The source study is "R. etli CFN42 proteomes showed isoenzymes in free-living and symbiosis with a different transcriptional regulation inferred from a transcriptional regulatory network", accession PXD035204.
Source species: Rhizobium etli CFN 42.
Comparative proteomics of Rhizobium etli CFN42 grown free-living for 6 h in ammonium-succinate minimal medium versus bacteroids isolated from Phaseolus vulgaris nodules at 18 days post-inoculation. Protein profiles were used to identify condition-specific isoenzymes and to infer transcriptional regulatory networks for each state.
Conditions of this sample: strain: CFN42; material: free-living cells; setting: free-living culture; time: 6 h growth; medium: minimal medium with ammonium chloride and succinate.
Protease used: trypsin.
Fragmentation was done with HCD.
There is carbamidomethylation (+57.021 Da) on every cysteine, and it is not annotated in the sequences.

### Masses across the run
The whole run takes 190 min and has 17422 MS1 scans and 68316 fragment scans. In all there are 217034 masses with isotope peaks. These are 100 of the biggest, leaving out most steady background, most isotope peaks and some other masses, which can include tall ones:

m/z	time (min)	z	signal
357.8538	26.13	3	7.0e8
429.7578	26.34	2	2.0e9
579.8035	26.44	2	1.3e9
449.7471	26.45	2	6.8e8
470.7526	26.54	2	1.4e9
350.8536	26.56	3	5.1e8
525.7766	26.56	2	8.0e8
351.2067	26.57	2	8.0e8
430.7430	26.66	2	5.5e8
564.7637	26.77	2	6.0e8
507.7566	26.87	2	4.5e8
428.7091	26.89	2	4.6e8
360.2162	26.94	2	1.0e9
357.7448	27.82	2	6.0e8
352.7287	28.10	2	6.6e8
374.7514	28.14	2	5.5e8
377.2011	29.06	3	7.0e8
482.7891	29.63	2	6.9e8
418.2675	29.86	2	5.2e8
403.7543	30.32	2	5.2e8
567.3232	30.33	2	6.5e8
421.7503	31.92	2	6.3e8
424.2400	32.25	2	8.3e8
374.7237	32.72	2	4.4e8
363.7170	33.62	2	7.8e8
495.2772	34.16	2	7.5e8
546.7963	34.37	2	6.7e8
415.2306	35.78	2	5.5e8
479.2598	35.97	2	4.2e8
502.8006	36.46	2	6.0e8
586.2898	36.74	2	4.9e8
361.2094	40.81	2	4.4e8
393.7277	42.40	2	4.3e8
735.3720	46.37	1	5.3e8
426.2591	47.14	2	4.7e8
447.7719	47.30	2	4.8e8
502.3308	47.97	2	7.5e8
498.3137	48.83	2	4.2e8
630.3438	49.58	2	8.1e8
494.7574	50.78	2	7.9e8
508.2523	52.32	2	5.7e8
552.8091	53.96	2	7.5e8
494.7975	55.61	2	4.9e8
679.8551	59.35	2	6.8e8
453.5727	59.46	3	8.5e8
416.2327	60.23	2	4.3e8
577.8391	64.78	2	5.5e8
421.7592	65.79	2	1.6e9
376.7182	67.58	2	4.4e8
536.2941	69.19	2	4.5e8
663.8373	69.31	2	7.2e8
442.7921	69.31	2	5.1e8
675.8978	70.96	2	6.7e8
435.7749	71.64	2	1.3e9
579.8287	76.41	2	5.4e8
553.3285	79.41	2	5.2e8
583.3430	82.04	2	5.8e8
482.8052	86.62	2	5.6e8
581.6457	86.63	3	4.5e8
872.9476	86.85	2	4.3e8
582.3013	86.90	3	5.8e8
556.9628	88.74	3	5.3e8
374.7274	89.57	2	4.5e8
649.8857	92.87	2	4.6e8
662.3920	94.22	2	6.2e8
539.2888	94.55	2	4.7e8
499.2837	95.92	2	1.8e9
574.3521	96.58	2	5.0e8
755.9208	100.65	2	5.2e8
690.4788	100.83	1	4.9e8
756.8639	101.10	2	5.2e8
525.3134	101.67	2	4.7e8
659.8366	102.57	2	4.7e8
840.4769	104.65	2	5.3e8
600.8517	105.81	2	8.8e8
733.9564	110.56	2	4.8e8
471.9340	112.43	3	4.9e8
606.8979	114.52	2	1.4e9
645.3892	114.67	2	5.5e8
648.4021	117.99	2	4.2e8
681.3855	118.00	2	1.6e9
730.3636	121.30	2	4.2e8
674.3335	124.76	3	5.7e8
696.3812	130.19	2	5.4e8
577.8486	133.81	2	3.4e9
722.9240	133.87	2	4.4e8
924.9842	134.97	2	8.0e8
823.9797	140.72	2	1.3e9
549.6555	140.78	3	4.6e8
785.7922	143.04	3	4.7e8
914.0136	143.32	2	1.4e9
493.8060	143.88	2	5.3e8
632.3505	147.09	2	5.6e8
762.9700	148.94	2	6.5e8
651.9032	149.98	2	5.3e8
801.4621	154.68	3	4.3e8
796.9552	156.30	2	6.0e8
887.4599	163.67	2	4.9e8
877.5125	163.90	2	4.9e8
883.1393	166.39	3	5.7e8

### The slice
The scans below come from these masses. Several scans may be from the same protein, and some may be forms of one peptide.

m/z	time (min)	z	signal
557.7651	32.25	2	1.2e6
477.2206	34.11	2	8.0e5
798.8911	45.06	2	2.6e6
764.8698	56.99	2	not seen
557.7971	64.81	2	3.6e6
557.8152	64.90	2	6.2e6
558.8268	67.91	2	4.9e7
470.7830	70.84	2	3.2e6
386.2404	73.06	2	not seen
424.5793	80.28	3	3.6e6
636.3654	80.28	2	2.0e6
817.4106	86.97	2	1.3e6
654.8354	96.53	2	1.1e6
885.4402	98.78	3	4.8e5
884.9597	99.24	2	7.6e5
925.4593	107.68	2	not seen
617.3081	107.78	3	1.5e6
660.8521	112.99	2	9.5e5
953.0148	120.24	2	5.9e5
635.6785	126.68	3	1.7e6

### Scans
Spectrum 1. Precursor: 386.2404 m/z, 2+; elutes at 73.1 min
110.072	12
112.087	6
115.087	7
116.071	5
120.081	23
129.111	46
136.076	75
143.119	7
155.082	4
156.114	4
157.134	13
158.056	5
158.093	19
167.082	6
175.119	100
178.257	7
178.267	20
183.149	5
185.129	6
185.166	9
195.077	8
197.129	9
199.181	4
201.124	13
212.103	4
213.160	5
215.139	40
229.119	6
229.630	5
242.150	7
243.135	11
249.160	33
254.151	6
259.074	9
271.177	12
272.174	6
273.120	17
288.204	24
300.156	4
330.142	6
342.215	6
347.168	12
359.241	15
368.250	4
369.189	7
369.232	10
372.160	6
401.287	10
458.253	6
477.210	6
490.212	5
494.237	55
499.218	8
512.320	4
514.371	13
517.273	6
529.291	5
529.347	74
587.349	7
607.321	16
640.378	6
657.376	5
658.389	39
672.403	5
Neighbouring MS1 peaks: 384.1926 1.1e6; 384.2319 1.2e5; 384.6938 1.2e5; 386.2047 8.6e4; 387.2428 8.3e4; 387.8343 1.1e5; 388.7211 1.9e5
Peak identities:
| m/z | ion |
|---|---|
| 112.087 | R-NH3 immonium |
| 158.093 | y(1)-NH3 |
| 175.119 | y(1) |
| 215.139 | a(2) |
| 242.150 | int GIA |
| 243.135 | b(2) |
| 271.177 | y(2)-NH3 |
| 288.204 | y(2) |
| 300.156 | b(3) |
| 342.215 | y(3)-NH3 |
| 359.241 | y(3) |
| 512.320 | y(5)-NH3 |
| 529.347 | y(5) |
| 640.378 | y(6)-H2O |
| 658.389 | y(6) |
Ranked matches: {"LEGIAIR": "95%"}

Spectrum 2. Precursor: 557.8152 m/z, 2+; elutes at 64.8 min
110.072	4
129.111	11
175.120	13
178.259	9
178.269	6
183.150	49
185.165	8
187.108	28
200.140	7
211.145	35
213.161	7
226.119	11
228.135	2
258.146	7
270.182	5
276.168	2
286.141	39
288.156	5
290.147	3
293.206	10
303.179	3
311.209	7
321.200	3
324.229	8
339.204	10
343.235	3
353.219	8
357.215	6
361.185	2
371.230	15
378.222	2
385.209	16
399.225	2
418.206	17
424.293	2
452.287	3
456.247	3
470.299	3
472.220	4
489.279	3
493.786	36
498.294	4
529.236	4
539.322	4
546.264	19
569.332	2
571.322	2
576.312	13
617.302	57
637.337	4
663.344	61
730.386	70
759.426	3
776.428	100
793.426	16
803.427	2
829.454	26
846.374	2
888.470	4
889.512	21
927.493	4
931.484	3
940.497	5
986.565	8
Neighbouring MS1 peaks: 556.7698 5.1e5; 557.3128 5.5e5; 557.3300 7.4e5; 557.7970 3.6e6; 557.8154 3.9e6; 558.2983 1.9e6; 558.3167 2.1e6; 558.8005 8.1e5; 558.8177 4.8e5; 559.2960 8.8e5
Peak identities:
| m/z | ion |
|---|---|
| 175.120 | y(1) |
| 226.119 | b(3) |
| 276.168 | y(2) |
| 288.156 | int ISS |
| 311.209 | a(4) |
| 324.229 | int PII |
| 339.204 | b(4) |
| 424.293 | a(5) |
| 452.287 | b(5) |
| 489.279 | y(4) |
| 493.786 | y(9)++ |
| 539.322 | b(6) |
| 576.312 | y(5) |
| 663.344 | y(6) |
| 776.428 | y(7) |
| 889.512 | y(8) |
| 986.565 | y(9) |
Ranked matches: {"GAPIISSNVTR": "99%"}
Likely also present: GDIVLAQGADR, charge 2, m/z 557.80; its peaks: b(3) 286.141, y(2) 290.147, y(3) 361.185, b(4) 385.209, y(4) 418.206, b(5) 498.294, y(5) 546.264, b(6) 569.332, y(6) 617.302, y(7) 730.386, y(8) 829.454

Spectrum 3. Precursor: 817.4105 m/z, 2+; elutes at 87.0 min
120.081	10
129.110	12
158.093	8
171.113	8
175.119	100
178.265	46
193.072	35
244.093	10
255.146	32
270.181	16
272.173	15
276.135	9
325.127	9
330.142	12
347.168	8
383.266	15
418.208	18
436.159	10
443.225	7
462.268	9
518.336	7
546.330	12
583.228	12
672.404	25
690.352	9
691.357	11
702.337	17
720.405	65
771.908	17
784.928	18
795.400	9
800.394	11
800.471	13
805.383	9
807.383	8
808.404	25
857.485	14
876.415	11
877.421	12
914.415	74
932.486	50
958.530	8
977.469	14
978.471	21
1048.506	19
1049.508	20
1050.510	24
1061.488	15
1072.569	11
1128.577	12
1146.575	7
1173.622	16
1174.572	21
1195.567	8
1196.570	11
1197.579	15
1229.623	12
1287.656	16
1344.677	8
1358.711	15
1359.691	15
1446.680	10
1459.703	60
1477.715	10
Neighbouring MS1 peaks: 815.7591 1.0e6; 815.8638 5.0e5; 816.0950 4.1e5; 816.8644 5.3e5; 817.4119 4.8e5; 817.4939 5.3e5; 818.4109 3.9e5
Peak identities:
| m/z | ion |
|---|---|
| 120.081 | F immonium |
| 158.093 | y(1)-NH3 |
| 171.113 | b(2) |
| 175.119 | y(1) |
| 330.142 | y(3)-NH3 |
| 347.168 | y(3) |
| 443.225 | y(4)-NH3 |
| 702.337 | b(7) |
| 720.405 | y(6) |
| 808.404 | precursor-H2O++ |
| 914.415 | b(9) |
| 932.486 | y(8) |
| 1061.488 | b(10) |
| 1128.577 | y(10)-NH3 |
| 1146.575 | a(11) |
| 1174.572 | b(11) |
| 1229.623 | y(11)-NH3 |
| 1287.656 | b(12) |
| 1344.677 | b(13) |
| 1446.680 | y(13)-NH3 |
| 1459.703 | b(14) |
Ranked matches: {"VAGCTGRPDFIIGDR": "99%"}

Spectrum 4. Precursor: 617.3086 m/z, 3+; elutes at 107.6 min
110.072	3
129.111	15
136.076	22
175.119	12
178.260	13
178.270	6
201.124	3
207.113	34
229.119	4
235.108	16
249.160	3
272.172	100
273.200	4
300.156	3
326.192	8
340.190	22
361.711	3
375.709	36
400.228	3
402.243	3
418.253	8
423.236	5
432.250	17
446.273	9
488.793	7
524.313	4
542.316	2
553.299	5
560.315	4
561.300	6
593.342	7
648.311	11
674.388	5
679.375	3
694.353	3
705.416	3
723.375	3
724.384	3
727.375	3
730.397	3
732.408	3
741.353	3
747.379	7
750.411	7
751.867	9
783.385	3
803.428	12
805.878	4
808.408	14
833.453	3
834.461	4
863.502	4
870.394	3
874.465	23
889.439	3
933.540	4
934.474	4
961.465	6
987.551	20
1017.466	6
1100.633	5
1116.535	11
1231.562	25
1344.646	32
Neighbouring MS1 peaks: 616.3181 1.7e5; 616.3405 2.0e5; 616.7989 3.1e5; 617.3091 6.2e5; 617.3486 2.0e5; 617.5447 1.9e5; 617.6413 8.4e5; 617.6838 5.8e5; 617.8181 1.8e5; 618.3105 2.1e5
Peak identities:
| m/z | ion |
|---|---|
| 136.076 | Y immonium |
| 175.119 | y(1) |
| 207.113 | a(2) |
| 235.108 | b(2) |
| 272.172 | y(2) |
| 694.353 | y(11)++ |
| 751.867 | y(12)++ |
| 808.408 | y(13)++ |
| 889.439 | y(7) |
Ranked matches: {"AYLDVNREPYELDPR": "90%"}

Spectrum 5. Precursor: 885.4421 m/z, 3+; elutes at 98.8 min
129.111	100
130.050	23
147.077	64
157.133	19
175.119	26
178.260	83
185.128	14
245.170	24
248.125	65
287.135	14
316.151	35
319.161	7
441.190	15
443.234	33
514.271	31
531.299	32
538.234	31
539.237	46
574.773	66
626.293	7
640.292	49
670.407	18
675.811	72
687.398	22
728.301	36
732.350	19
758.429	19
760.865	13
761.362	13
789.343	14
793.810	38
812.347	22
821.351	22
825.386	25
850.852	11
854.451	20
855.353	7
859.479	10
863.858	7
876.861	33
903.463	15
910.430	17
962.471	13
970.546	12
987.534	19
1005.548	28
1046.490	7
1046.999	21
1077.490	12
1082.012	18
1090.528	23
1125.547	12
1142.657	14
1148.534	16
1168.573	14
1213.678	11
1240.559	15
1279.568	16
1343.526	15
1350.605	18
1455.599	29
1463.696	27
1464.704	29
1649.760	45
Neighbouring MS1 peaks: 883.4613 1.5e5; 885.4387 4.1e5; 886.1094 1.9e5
Peak identities: no assignments
Ranked matches: no reliable match

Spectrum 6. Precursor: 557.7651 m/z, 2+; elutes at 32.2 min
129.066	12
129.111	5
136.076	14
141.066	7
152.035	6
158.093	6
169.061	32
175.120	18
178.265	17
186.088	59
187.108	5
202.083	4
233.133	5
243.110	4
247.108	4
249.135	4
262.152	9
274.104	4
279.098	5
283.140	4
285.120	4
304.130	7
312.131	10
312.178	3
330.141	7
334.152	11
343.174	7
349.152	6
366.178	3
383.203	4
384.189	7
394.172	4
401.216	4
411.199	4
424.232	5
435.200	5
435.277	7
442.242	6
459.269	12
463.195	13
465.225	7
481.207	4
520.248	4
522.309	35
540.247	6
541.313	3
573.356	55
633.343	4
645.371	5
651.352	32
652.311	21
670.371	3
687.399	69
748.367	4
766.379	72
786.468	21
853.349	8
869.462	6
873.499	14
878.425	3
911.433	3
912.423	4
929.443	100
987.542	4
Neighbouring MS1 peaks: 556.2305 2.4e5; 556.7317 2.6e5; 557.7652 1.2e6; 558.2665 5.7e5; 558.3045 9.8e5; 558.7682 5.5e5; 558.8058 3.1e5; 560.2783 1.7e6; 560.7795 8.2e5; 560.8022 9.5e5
Peak identities: no assignments
Ranked matches: none found

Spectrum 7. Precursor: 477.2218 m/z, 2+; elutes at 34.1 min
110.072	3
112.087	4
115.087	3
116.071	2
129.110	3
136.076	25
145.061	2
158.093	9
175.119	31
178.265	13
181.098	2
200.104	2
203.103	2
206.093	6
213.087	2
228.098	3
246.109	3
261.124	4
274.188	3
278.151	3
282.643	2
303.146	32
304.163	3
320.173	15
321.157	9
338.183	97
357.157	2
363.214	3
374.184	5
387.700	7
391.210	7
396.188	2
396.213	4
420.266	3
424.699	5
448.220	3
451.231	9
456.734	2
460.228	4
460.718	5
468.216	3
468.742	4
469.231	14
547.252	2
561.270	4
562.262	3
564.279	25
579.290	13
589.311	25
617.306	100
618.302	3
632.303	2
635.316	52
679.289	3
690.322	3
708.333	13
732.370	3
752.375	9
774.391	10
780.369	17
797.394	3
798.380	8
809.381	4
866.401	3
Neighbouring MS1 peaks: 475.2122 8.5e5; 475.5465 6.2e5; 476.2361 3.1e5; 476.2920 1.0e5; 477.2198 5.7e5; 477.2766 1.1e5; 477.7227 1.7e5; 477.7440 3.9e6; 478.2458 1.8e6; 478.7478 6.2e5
Peak identities:
| m/z | ion |
|---|---|
| 112.087 | R-NH3 immonium |
| 145.061 | b(2) |
| 158.093 | y(1)-NH3 |
| 175.119 | y(1) |
| 228.098 | b(3)-H2O |
| 246.109 | b(3) |
| 304.163 | y(2) |
| 396.188 | y(6)-H2O++ |
| 424.699 | y(7)-H2O++ |
| 451.231 | y(3) |
| 468.216 | precursor-H2O++ |
| 562.262 | y(4)-NH3 |
| 579.290 | y(4) |
| 690.322 | y(5)-H2O |
| 708.333 | y(5) |
| 809.381 | y(6) |
| 866.401 | y(7) |
Ranked matches: {"SGTEQFER": "99%"}

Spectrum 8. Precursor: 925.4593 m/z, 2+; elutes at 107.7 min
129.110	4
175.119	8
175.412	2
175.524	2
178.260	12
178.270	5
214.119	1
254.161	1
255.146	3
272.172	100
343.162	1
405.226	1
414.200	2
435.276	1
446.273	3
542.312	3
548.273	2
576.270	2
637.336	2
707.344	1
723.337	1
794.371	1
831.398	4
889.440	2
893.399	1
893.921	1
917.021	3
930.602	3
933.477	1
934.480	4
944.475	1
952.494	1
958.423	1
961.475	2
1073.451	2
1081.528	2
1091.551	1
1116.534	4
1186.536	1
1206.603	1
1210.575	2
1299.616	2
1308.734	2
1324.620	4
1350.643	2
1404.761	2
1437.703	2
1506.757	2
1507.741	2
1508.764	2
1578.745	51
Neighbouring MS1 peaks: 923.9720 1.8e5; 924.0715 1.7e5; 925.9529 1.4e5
The same neutral mass as scan 4, in a different charge state and at about the same time. The peaks in common include scan 4's y(1), y(2) and y(7).
Peak identities:
| m/z | ion |
|---|---|
| 175.119 | y(1) |
| 214.119 | int VN |
| 254.161 | y(2)-H2O |
| 255.146 | y(2)-NH3 |
| 272.172 | y(2) |
| 889.440 | y(7) |
| 933.477 | a(8) |
| 961.475 | b(8) |
| 1350.643 | b(11) |
| 1578.745 | b(13) |
Ranked matches: {"AYLDVNREPYELDPR": "65%"}

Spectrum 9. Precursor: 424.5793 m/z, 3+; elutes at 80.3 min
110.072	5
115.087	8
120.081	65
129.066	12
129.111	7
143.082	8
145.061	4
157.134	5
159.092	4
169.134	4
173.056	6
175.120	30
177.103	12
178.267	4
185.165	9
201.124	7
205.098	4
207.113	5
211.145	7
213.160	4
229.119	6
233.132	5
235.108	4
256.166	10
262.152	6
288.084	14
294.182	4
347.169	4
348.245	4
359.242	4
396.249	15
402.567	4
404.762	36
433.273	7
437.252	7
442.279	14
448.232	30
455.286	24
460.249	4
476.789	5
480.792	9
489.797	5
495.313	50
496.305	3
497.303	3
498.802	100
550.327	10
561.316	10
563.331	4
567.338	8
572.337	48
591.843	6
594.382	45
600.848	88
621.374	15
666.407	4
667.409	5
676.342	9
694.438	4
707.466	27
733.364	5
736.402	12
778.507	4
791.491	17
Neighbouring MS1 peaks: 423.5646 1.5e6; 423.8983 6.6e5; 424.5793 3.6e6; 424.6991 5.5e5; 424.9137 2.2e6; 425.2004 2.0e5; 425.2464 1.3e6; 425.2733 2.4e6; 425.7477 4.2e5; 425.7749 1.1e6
Peak identities:
| m/z | ion |
|---|---|
| 120.081 | F immonium |
| 129.066 | b(2) |
| 175.120 | y(1) |
| 177.103 | int GF-CO |
| 205.098 | int GF |
| 207.113 | int FS-CO |
| 211.145 | int PL |
| 235.108 | int FS |
| 396.249 | y(7)-NH3++ |
| 404.762 | y(7)++ |
| 442.279 | y(4) |
| 455.286 | y(8)++ |
| 489.797 | y(9)-H2O++ |
| 498.802 | y(9)++ |
| 563.331 | y(10)-H2O++ |
| 572.337 | y(10)++ |
| 591.843 | y(11)-H2O++ |
| 600.848 | y(11)++ |
| 694.438 | y(6)-NH3 |
| 791.491 | y(7)-NH3 |
Ranked matches: {"AGFSTPLRPGLR": "99%"}

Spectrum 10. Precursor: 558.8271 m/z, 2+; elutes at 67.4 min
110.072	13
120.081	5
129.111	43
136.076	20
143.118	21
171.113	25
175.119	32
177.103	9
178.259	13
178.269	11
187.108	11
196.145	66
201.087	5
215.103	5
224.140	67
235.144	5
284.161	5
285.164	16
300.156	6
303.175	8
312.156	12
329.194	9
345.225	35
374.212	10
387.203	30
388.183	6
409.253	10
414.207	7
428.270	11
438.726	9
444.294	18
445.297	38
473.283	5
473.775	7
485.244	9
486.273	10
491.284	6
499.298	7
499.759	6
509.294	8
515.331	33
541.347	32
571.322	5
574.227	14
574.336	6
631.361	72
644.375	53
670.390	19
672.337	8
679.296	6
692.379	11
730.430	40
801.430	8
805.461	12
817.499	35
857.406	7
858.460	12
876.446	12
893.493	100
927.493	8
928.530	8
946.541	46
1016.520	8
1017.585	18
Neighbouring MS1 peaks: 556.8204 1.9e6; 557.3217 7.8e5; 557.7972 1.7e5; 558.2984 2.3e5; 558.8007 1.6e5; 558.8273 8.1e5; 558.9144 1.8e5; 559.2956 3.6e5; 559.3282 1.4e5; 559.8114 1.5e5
Peak identities: no assignments
Ranked matches: none found

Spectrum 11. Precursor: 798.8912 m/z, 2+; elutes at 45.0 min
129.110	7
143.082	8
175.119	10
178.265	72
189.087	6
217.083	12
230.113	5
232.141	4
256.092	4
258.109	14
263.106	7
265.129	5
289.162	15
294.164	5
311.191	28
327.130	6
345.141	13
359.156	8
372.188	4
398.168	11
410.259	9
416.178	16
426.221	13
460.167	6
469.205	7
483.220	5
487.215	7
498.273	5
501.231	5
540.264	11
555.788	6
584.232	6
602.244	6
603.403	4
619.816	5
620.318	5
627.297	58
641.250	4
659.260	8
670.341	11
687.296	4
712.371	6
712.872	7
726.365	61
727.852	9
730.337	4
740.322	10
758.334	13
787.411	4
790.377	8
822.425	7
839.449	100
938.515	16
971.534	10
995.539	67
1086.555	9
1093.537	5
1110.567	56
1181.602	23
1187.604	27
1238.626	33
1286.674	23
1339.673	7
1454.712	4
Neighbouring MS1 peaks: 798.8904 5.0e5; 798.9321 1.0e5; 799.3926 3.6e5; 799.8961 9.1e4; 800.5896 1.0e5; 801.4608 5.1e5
Peak identities:
| m/z | ion |
|---|---|
| 143.082 | b(2) |
| 175.119 | y(1) |
| 189.087 | int DT-CO |
| 217.083 | int DT |
| 230.113 | a(3) |
| 232.141 | y(2) |
| 258.109 | b(3) |
| 289.162 | y(3) |
| 345.141 | int ADTG |
| 359.156 | b(4) |
| 398.168 | b(5)-H2O |
| 416.178 | b(5) |
| 426.221 | y(4) |
| 469.205 | b(6)-H2O |
| 487.215 | b(6) |
| 498.273 | y(10)++ |
| 540.264 | y(5) |
| 555.788 | y(11)++ |
| 584.232 | b(7)-H2O |
| 602.244 | b(7) |
| 619.816 | y(13)++ |
| 620.318 | y(13)++ M+1 |
| 627.297 | y(6) |
| 641.250 | b(8)-H2O |
| 659.260 | b(8) |
| 670.341 | y(14)++ |
| 726.365 | y(7) |
| 727.852 | y(15)++ |
| 730.337 | a(9) |
| 740.322 | b(9)-H2O |
| 758.334 | b(9) |
| 790.377 | precursor-NH3++ |
| 822.425 | y(8)-NH3 |
| 839.449 | y(8) |
| 938.515 | y(9) |
| 995.539 | y(10) |
| 1093.537 | y(11)-NH3 |
| 1110.567 | y(11) |
| 1181.602 | y(12) |
| 1238.626 | y(13) |
| 1339.673 | y(14) |
| 1454.712 | y(15) |
Ranked matches: {"AADTGADGVIVSNHGGR": "99%"}

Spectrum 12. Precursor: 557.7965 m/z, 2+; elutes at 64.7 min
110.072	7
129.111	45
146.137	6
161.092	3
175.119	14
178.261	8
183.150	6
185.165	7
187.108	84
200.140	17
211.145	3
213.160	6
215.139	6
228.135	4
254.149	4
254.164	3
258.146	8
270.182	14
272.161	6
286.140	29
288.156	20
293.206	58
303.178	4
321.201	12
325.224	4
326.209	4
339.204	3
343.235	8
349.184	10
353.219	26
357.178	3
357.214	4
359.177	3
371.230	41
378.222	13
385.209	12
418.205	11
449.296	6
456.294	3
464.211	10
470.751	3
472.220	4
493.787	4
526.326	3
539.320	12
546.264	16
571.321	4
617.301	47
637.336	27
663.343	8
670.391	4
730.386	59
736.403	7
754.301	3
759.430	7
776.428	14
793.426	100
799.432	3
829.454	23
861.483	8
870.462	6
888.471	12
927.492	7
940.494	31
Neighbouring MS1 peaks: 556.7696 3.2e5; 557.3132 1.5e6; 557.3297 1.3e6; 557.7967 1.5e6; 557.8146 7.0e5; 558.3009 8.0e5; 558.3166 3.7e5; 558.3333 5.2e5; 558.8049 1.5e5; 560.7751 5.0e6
Peak identities:
| m/z | ion |
|---|---|
| 175.119 | y(1) |
| 258.146 | a(3) |
| 286.140 | b(3) |
| 357.214 | a(4) |
| 385.209 | b(4) |
| 418.205 | y(4) |
| 546.264 | y(5) |
| 617.301 | y(6) |
| 730.386 | y(7) |
| 736.403 | b(8)-H2O |
| 829.454 | y(8) |
Ranked matches: {"GDIVLAQGADR": "99%"}
Likely also present: GAPIISSNVTR, charge 2, m/z 557.82; its peaks: b(4) 339.204, b(6) 539.320, y(6) 663.343, y(7) 776.428

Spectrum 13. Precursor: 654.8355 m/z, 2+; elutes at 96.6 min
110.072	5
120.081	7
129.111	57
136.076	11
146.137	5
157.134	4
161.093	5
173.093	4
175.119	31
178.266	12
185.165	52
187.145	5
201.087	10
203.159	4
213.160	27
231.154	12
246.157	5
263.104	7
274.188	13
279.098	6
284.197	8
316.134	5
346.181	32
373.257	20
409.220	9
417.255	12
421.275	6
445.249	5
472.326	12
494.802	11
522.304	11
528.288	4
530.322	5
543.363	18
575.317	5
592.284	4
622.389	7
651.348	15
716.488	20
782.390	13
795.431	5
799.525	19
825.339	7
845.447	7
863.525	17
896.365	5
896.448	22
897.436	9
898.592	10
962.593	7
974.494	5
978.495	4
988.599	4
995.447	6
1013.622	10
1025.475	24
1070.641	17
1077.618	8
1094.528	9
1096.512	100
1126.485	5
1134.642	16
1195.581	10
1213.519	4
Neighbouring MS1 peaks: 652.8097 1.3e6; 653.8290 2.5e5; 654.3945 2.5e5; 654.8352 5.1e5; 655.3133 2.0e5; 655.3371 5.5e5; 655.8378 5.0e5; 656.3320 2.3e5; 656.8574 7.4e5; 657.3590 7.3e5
Peak identities:
| m/z | ion |
|---|---|
| 136.076 | Y immonium |
| 175.119 | y(1) |
| 185.165 | a(2) |
| 213.160 | b(2) |
| 246.157 | y(2) |
| 284.197 | b(3) |
| 409.220 | y(3) |
| 522.304 | y(4) |
| 651.348 | y(5) |
| 782.390 | y(6) |
| 1025.475 | y(8) |
| 1096.512 | y(9) |
| 1195.581 | y(10) |
Ranked matches: {"IVAENMEIYAR": "99%"}

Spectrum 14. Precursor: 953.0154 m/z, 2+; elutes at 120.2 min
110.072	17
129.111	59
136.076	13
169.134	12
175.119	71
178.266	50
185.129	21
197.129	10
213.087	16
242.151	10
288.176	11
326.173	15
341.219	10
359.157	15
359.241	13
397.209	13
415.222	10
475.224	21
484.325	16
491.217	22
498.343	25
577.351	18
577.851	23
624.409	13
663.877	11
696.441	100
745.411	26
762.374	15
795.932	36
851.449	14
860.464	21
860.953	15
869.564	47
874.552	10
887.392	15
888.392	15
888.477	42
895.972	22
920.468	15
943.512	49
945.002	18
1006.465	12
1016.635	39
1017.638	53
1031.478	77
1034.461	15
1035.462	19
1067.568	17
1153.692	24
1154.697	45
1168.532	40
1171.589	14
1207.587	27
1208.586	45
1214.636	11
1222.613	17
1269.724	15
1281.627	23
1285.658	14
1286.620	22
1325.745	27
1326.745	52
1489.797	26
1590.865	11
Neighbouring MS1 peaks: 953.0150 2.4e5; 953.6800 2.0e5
Peak identities:
| m/z | ion |
|---|---|
| 110.072 | H immonium |
| 175.119 | y(1) |
| 242.151 | b(2) |
| 341.219 | b(3) |
| 624.409 | b(6) |
| 762.374 | y(8) |
| 874.552 | b(8) |
| 1031.478 | y(11) |
| 1168.532 | y(12) |
| 1281.627 | y(13) |
Ranked matches: {"QLVIAVLHPGDGSGSALDR": "90%"}

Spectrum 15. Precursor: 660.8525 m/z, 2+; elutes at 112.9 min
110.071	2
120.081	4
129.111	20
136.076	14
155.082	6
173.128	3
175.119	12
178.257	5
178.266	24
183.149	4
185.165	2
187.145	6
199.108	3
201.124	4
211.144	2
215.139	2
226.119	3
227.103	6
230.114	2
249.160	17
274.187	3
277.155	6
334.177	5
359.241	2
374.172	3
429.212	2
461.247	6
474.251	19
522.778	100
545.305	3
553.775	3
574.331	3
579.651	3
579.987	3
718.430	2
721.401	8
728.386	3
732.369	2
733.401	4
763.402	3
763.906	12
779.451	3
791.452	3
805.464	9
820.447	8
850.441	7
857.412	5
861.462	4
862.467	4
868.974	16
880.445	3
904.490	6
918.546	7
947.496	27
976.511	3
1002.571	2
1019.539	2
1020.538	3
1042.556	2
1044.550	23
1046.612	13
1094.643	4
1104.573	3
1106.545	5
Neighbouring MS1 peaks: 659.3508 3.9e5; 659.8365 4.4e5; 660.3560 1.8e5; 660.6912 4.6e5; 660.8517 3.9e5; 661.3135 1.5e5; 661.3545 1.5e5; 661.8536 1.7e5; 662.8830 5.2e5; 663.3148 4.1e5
Peak identities:
| m/z | ion |
|---|---|
| 120.081 | F immonium |
| 136.076 | Y immonium |
| 175.119 | y(1) |
| 199.108 | int PE-CO |
| 227.103 | int PE |
| 249.160 | a(2) |
| 277.155 | b(2) |
| 374.172 | int PEF |
| 461.247 | y(4) |
| 474.251 | y(8)++ |
| 522.778 | y(9)++ |
| 574.331 | y(5) |
| 721.401 | y(6) |
| 850.441 | y(7) |
| 947.496 | y(8) |
| 1044.550 | y(9) |
Ranked matches: {"IYPPEFIAQSR": "99%"}

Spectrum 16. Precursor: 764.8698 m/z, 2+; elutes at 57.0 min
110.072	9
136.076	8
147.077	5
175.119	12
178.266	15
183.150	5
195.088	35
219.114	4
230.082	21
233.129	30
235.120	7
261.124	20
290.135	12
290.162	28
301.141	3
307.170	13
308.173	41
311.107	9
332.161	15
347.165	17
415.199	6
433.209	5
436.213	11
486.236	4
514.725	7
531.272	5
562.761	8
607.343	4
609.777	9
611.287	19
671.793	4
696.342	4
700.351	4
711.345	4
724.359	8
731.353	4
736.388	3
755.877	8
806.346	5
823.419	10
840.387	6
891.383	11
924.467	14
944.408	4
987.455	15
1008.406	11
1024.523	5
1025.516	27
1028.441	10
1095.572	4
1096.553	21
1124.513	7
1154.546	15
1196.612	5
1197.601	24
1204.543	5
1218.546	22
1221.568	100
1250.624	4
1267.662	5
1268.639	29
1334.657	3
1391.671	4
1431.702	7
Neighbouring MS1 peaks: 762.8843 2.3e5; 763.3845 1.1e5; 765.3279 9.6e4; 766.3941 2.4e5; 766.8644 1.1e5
Peak identities:
| m/z | ion |
|---|---|
| 110.072 | H immonium |
| 136.076 | Y immonium |
| 175.119 | y(1) |
| 195.088 | b(2) |
| 235.120 | int PH |
| 290.162 | b(3)-H2O |
| 308.173 | b(3) |
| 562.761 | y(9)++ |
| 611.287 | y(10)++ |
| 696.342 | y(12)++ |
| 711.345 | y(6) |
| 840.387 | y(7) |
| 987.455 | y(8) |
| 1124.513 | y(9) |
| 1204.543 | y(10)-NH3 |
| 1221.568 | y(10) |
| 1334.657 | y(11) |
| 1391.671 | y(12) |
Ranked matches: {"HGIPHFENSYATR": "99%"}

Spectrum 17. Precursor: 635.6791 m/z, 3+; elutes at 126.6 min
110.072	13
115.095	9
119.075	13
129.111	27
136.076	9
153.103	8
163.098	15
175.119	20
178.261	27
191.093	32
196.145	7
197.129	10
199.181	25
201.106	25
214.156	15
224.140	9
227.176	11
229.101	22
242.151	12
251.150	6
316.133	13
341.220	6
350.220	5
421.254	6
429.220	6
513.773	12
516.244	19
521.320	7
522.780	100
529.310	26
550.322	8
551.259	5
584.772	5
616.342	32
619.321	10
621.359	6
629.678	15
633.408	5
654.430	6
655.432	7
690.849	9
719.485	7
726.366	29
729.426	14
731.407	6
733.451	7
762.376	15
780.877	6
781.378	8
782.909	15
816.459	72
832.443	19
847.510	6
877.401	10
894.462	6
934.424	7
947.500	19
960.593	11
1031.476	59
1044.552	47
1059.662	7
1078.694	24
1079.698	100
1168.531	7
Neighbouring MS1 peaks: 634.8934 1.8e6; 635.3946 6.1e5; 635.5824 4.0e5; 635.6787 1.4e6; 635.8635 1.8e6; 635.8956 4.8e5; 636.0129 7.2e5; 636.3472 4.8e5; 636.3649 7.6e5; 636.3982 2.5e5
The same neutral mass as scan 14, at another charge, but 6 min later. Shared peaks include that scan's b(2), b(3), y(1), y(8), y(11) and y(12).
Peak identities:
| m/z | ion |
|---|---|
| 110.072 | H immonium |
| 175.119 | y(1) |
| 214.156 | a(2) |
| 224.140 | b(2)-H2O |
| 242.151 | b(2) |
| 341.220 | b(3) |
| 350.220 | int VLH |
| 421.254 | int AVLH |
| 516.244 | y(11)++ |
| 584.772 | y(12)++ |
| 629.678 | precursor-H2O+++ |
| 690.849 | y(14)++ |
| 719.485 | b(7)-H2O |
| 726.366 | y(15)++ |
| 762.376 | y(8) |
| 782.909 | y(16)++ |
| 832.443 | y(17)++ |
| 877.401 | y(9) |
| 934.424 | y(10) |
| 1031.476 | y(11) |
| 1168.531 | y(12) |
Ranked matches: {"QLVIAVLHPGDGSGSALDR": "99%"}

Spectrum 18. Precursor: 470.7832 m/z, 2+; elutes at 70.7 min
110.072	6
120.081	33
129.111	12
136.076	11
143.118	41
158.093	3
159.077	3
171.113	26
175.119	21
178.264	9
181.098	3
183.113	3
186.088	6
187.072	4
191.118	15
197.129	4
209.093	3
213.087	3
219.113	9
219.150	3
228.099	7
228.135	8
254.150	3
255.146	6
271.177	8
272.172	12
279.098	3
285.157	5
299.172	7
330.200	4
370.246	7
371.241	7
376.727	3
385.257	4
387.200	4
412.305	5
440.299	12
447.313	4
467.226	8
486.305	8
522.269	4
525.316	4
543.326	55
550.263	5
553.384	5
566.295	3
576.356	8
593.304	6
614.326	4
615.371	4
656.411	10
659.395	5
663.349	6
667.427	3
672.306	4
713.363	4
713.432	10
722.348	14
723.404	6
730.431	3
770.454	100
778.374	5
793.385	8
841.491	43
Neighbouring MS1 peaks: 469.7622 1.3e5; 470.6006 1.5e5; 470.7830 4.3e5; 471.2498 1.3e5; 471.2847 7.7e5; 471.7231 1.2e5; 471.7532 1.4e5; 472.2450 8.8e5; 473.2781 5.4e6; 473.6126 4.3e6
Peak identities:
| m/z | ion |
|---|---|
| 143.118 | a(2) |
| 158.093 | y(1)-NH3 |
| 159.077 | int GT |
| 171.113 | b(2) |
| 175.119 | y(1) |
| 186.088 | int AGG |
| 228.135 | b(3) |
| 255.146 | y(2)-NH3 |
| 272.172 | y(2) |
| 285.157 | b(4) |
| 299.172 | int AGGL |
| 376.727 | y(8)-H2O++ |
| 385.257 | y(3) |
| 486.305 | y(4) |
| 525.316 | y(5)-H2O |
| 543.326 | y(5) |
| 656.411 | y(6) |
| 713.432 | y(7) |
| 770.454 | y(8) |
| 841.491 | y(9) |
Ranked matches: {"VAGGLGTIPR": "99%"}
Likely also present: RLGIINENEPVR, charge 3, m/z 470.60; its peaks: y(3) 371.241, b(4) 440.299, b(5) 553.384, y(5) 614.326, b(6) 667.427

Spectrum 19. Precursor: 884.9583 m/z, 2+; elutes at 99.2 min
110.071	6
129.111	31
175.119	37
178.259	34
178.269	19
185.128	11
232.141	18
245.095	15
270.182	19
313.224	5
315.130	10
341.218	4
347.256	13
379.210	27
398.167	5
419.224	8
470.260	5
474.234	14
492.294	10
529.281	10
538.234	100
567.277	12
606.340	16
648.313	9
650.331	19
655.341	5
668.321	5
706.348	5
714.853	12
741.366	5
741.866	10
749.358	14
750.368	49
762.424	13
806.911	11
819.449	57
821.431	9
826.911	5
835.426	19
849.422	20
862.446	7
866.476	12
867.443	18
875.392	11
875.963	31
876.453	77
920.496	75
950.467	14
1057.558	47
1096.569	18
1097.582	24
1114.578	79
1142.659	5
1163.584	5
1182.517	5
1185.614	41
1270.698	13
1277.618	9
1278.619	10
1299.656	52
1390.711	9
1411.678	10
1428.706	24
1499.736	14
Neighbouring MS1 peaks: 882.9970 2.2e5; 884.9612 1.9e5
Peak identities:
| m/z | ion |
|---|---|
| 110.071 | H immonium |
| 175.119 | y(1) |
| 185.128 | int IA |
| 232.141 | y(2) |
| 270.182 | b(3) |
| 313.224 | a(4) |
| 315.130 | int AEN |
| 341.218 | b(4) |
| 379.210 | y(3) |
| 470.260 | b(5) |
| 492.294 | y(4) |
| 529.281 | y(10)++ |
| 567.277 | b(6)-NH3 |
| 606.340 | y(5) |
| 650.331 | y(13)++ |
| 655.341 | b(7) |
| 706.348 | y(14)-NH3++ |
| 714.853 | y(14)++ |
| 741.366 | y(15)-H2O++ |
| 741.866 | y(15)-NH3++ |
| 750.368 | y(15)++ |
| 762.424 | y(7) |
| 806.911 | y(16)++ |
| 819.449 | y(8) |
| 821.431 | a(9) |
| 826.911 | y(17)-NH3++ |
| 835.426 | y(17)++ |
| 849.422 | b(9) |
| 875.963 | precursor-H2O++ |
| 876.453 | precursor-NH3++ |
| 920.496 | y(9) |
| 950.467 | b(10) |
| 1057.558 | y(10) |
| 1096.569 | y(11)-H2O |
| 1114.578 | y(11) |
| 1163.584 | b(13) |
| 1185.614 | y(12) |
| 1277.618 | b(14) |
| 1278.619 | b(14) M+1 |
| 1299.656 | y(13) |
| 1390.711 | b(15) |
| 1411.678 | y(14)-NH3 |
| 1428.706 | y(14) |
| 1499.736 | y(15) |
Ranked matches: {"VGIAENAGHTGGVNIFGR": "99%"}

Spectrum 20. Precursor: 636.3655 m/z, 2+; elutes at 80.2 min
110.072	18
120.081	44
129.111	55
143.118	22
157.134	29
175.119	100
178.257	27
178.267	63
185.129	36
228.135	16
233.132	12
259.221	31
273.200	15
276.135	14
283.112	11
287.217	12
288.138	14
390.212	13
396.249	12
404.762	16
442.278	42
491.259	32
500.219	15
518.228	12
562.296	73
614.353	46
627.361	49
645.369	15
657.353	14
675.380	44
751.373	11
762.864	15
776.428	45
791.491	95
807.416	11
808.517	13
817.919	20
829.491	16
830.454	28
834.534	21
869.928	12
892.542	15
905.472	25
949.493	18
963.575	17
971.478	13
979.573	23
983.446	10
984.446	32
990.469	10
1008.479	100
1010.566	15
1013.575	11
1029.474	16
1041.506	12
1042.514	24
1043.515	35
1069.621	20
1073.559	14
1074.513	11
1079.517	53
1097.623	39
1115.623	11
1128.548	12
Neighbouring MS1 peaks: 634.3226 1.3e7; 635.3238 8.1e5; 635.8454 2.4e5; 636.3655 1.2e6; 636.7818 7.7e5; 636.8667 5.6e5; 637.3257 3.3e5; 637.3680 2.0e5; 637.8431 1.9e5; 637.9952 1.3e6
The same neutral mass as scan 9, in a different charge state and at about the same time. Recurring here: scan 9's y(1), y(4) and y(7)++.
Peak identities:
| m/z | ion |
|---|---|
| 120.081 | F immonium |
| 175.119 | y(1) |
| 276.135 | b(3) |
| 396.249 | y(7)-NH3++ |
| 404.762 | y(7)++ |
| 442.278 | y(4) |
| 627.361 | precursor-H2O++ |
| 791.491 | y(7)-NH3 |
| 808.517 | y(7) |
| 830.454 | b(8) |
| 892.542 | y(8)-NH3 |
| 979.573 | y(9)-NH3 |
| 1069.621 | a(11) |
| 1097.623 | b(11) |
Ranked matches: {"AGFSTPLRPGLR": "90%"}

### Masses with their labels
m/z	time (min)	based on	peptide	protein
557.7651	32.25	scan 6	not assigned	-
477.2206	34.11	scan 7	SGTEQFER	Probable transcriptional regulator protein, AraC family (Q2KDH2)
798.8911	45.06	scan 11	AADTGADGVIVSNHGGR	lldD2
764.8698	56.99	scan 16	HGIPHFENSYATR	lldD2
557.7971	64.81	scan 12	GDIVLAQGADR	lldD2
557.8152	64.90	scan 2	GAPIISSNVTR	lldD2
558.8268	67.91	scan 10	not assigned	-
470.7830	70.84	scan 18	VAGGLGTIPR	Probable N-formylglutamate amidohydrolase protein (Q2K4A6)
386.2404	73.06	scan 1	LEGIAIR	Probable N-formylglutamate amidohydrolase protein (Q2K4A6)
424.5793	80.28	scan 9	AGFSTPLRPGLR	lldD2
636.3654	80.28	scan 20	AGFSTPLRPGLR	lldD2
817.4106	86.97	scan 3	VAGCTGRPDFIIGDR	Probable N-formylglutamate amidohydrolase protein (Q2K4A6)
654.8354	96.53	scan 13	IVAENMEIYAR	Probable N-formylglutamate amidohydrolase protein (Q2K4A6)
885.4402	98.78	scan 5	not assigned	-
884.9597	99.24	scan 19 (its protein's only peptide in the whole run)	VGIAENAGHTGGVNIFGR	Probable transcriptional regulator protein, ArsR family (Q2K0I5) (rests on one peptide)
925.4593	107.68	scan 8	AYLDVNREPYELDPR (uncertain)	Probable N-formylglutamate amidohydrolase protein (Q2K4A6), if the peptide is right
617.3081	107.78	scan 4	AYLDVNREPYELDPR	Probable N-formylglutamate amidohydrolase protein (Q2K4A6)
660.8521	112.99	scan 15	IYPPEFIAQSR	Probable N-formylglutamate amidohydrolase protein (Q2K4A6)
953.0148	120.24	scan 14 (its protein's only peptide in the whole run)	QLVIAVLHPGDGSGSALDR	O-antigen ligase (A0A7W6VGN6) (rests on one peptide)
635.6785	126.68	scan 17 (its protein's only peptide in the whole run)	QLVIAVLHPGDGSGSALDR	O-antigen ligase (A0A7W6VGN6) (rests on one peptide)

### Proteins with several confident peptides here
- Scans 1, 3, 4, 13, 15 and 18: 6 peptides of Probable N-formylglutamate amidohydrolase protein (RHE_CH03574, Q2K4A6). These scans cover residues 32-49, 78-92, 109-129 and 179-193 of its 293 residues. Scan 8 may belong here too.
- Scans 2, 9, 11, 12, 16 and 20: 5 peptides of L-lactate dehydrogenase (Cytochrome) protein (lldD2, Q2K947). These scans cover residues 103-113, 184-195, 218-241 and 279-295 of its 395 residues.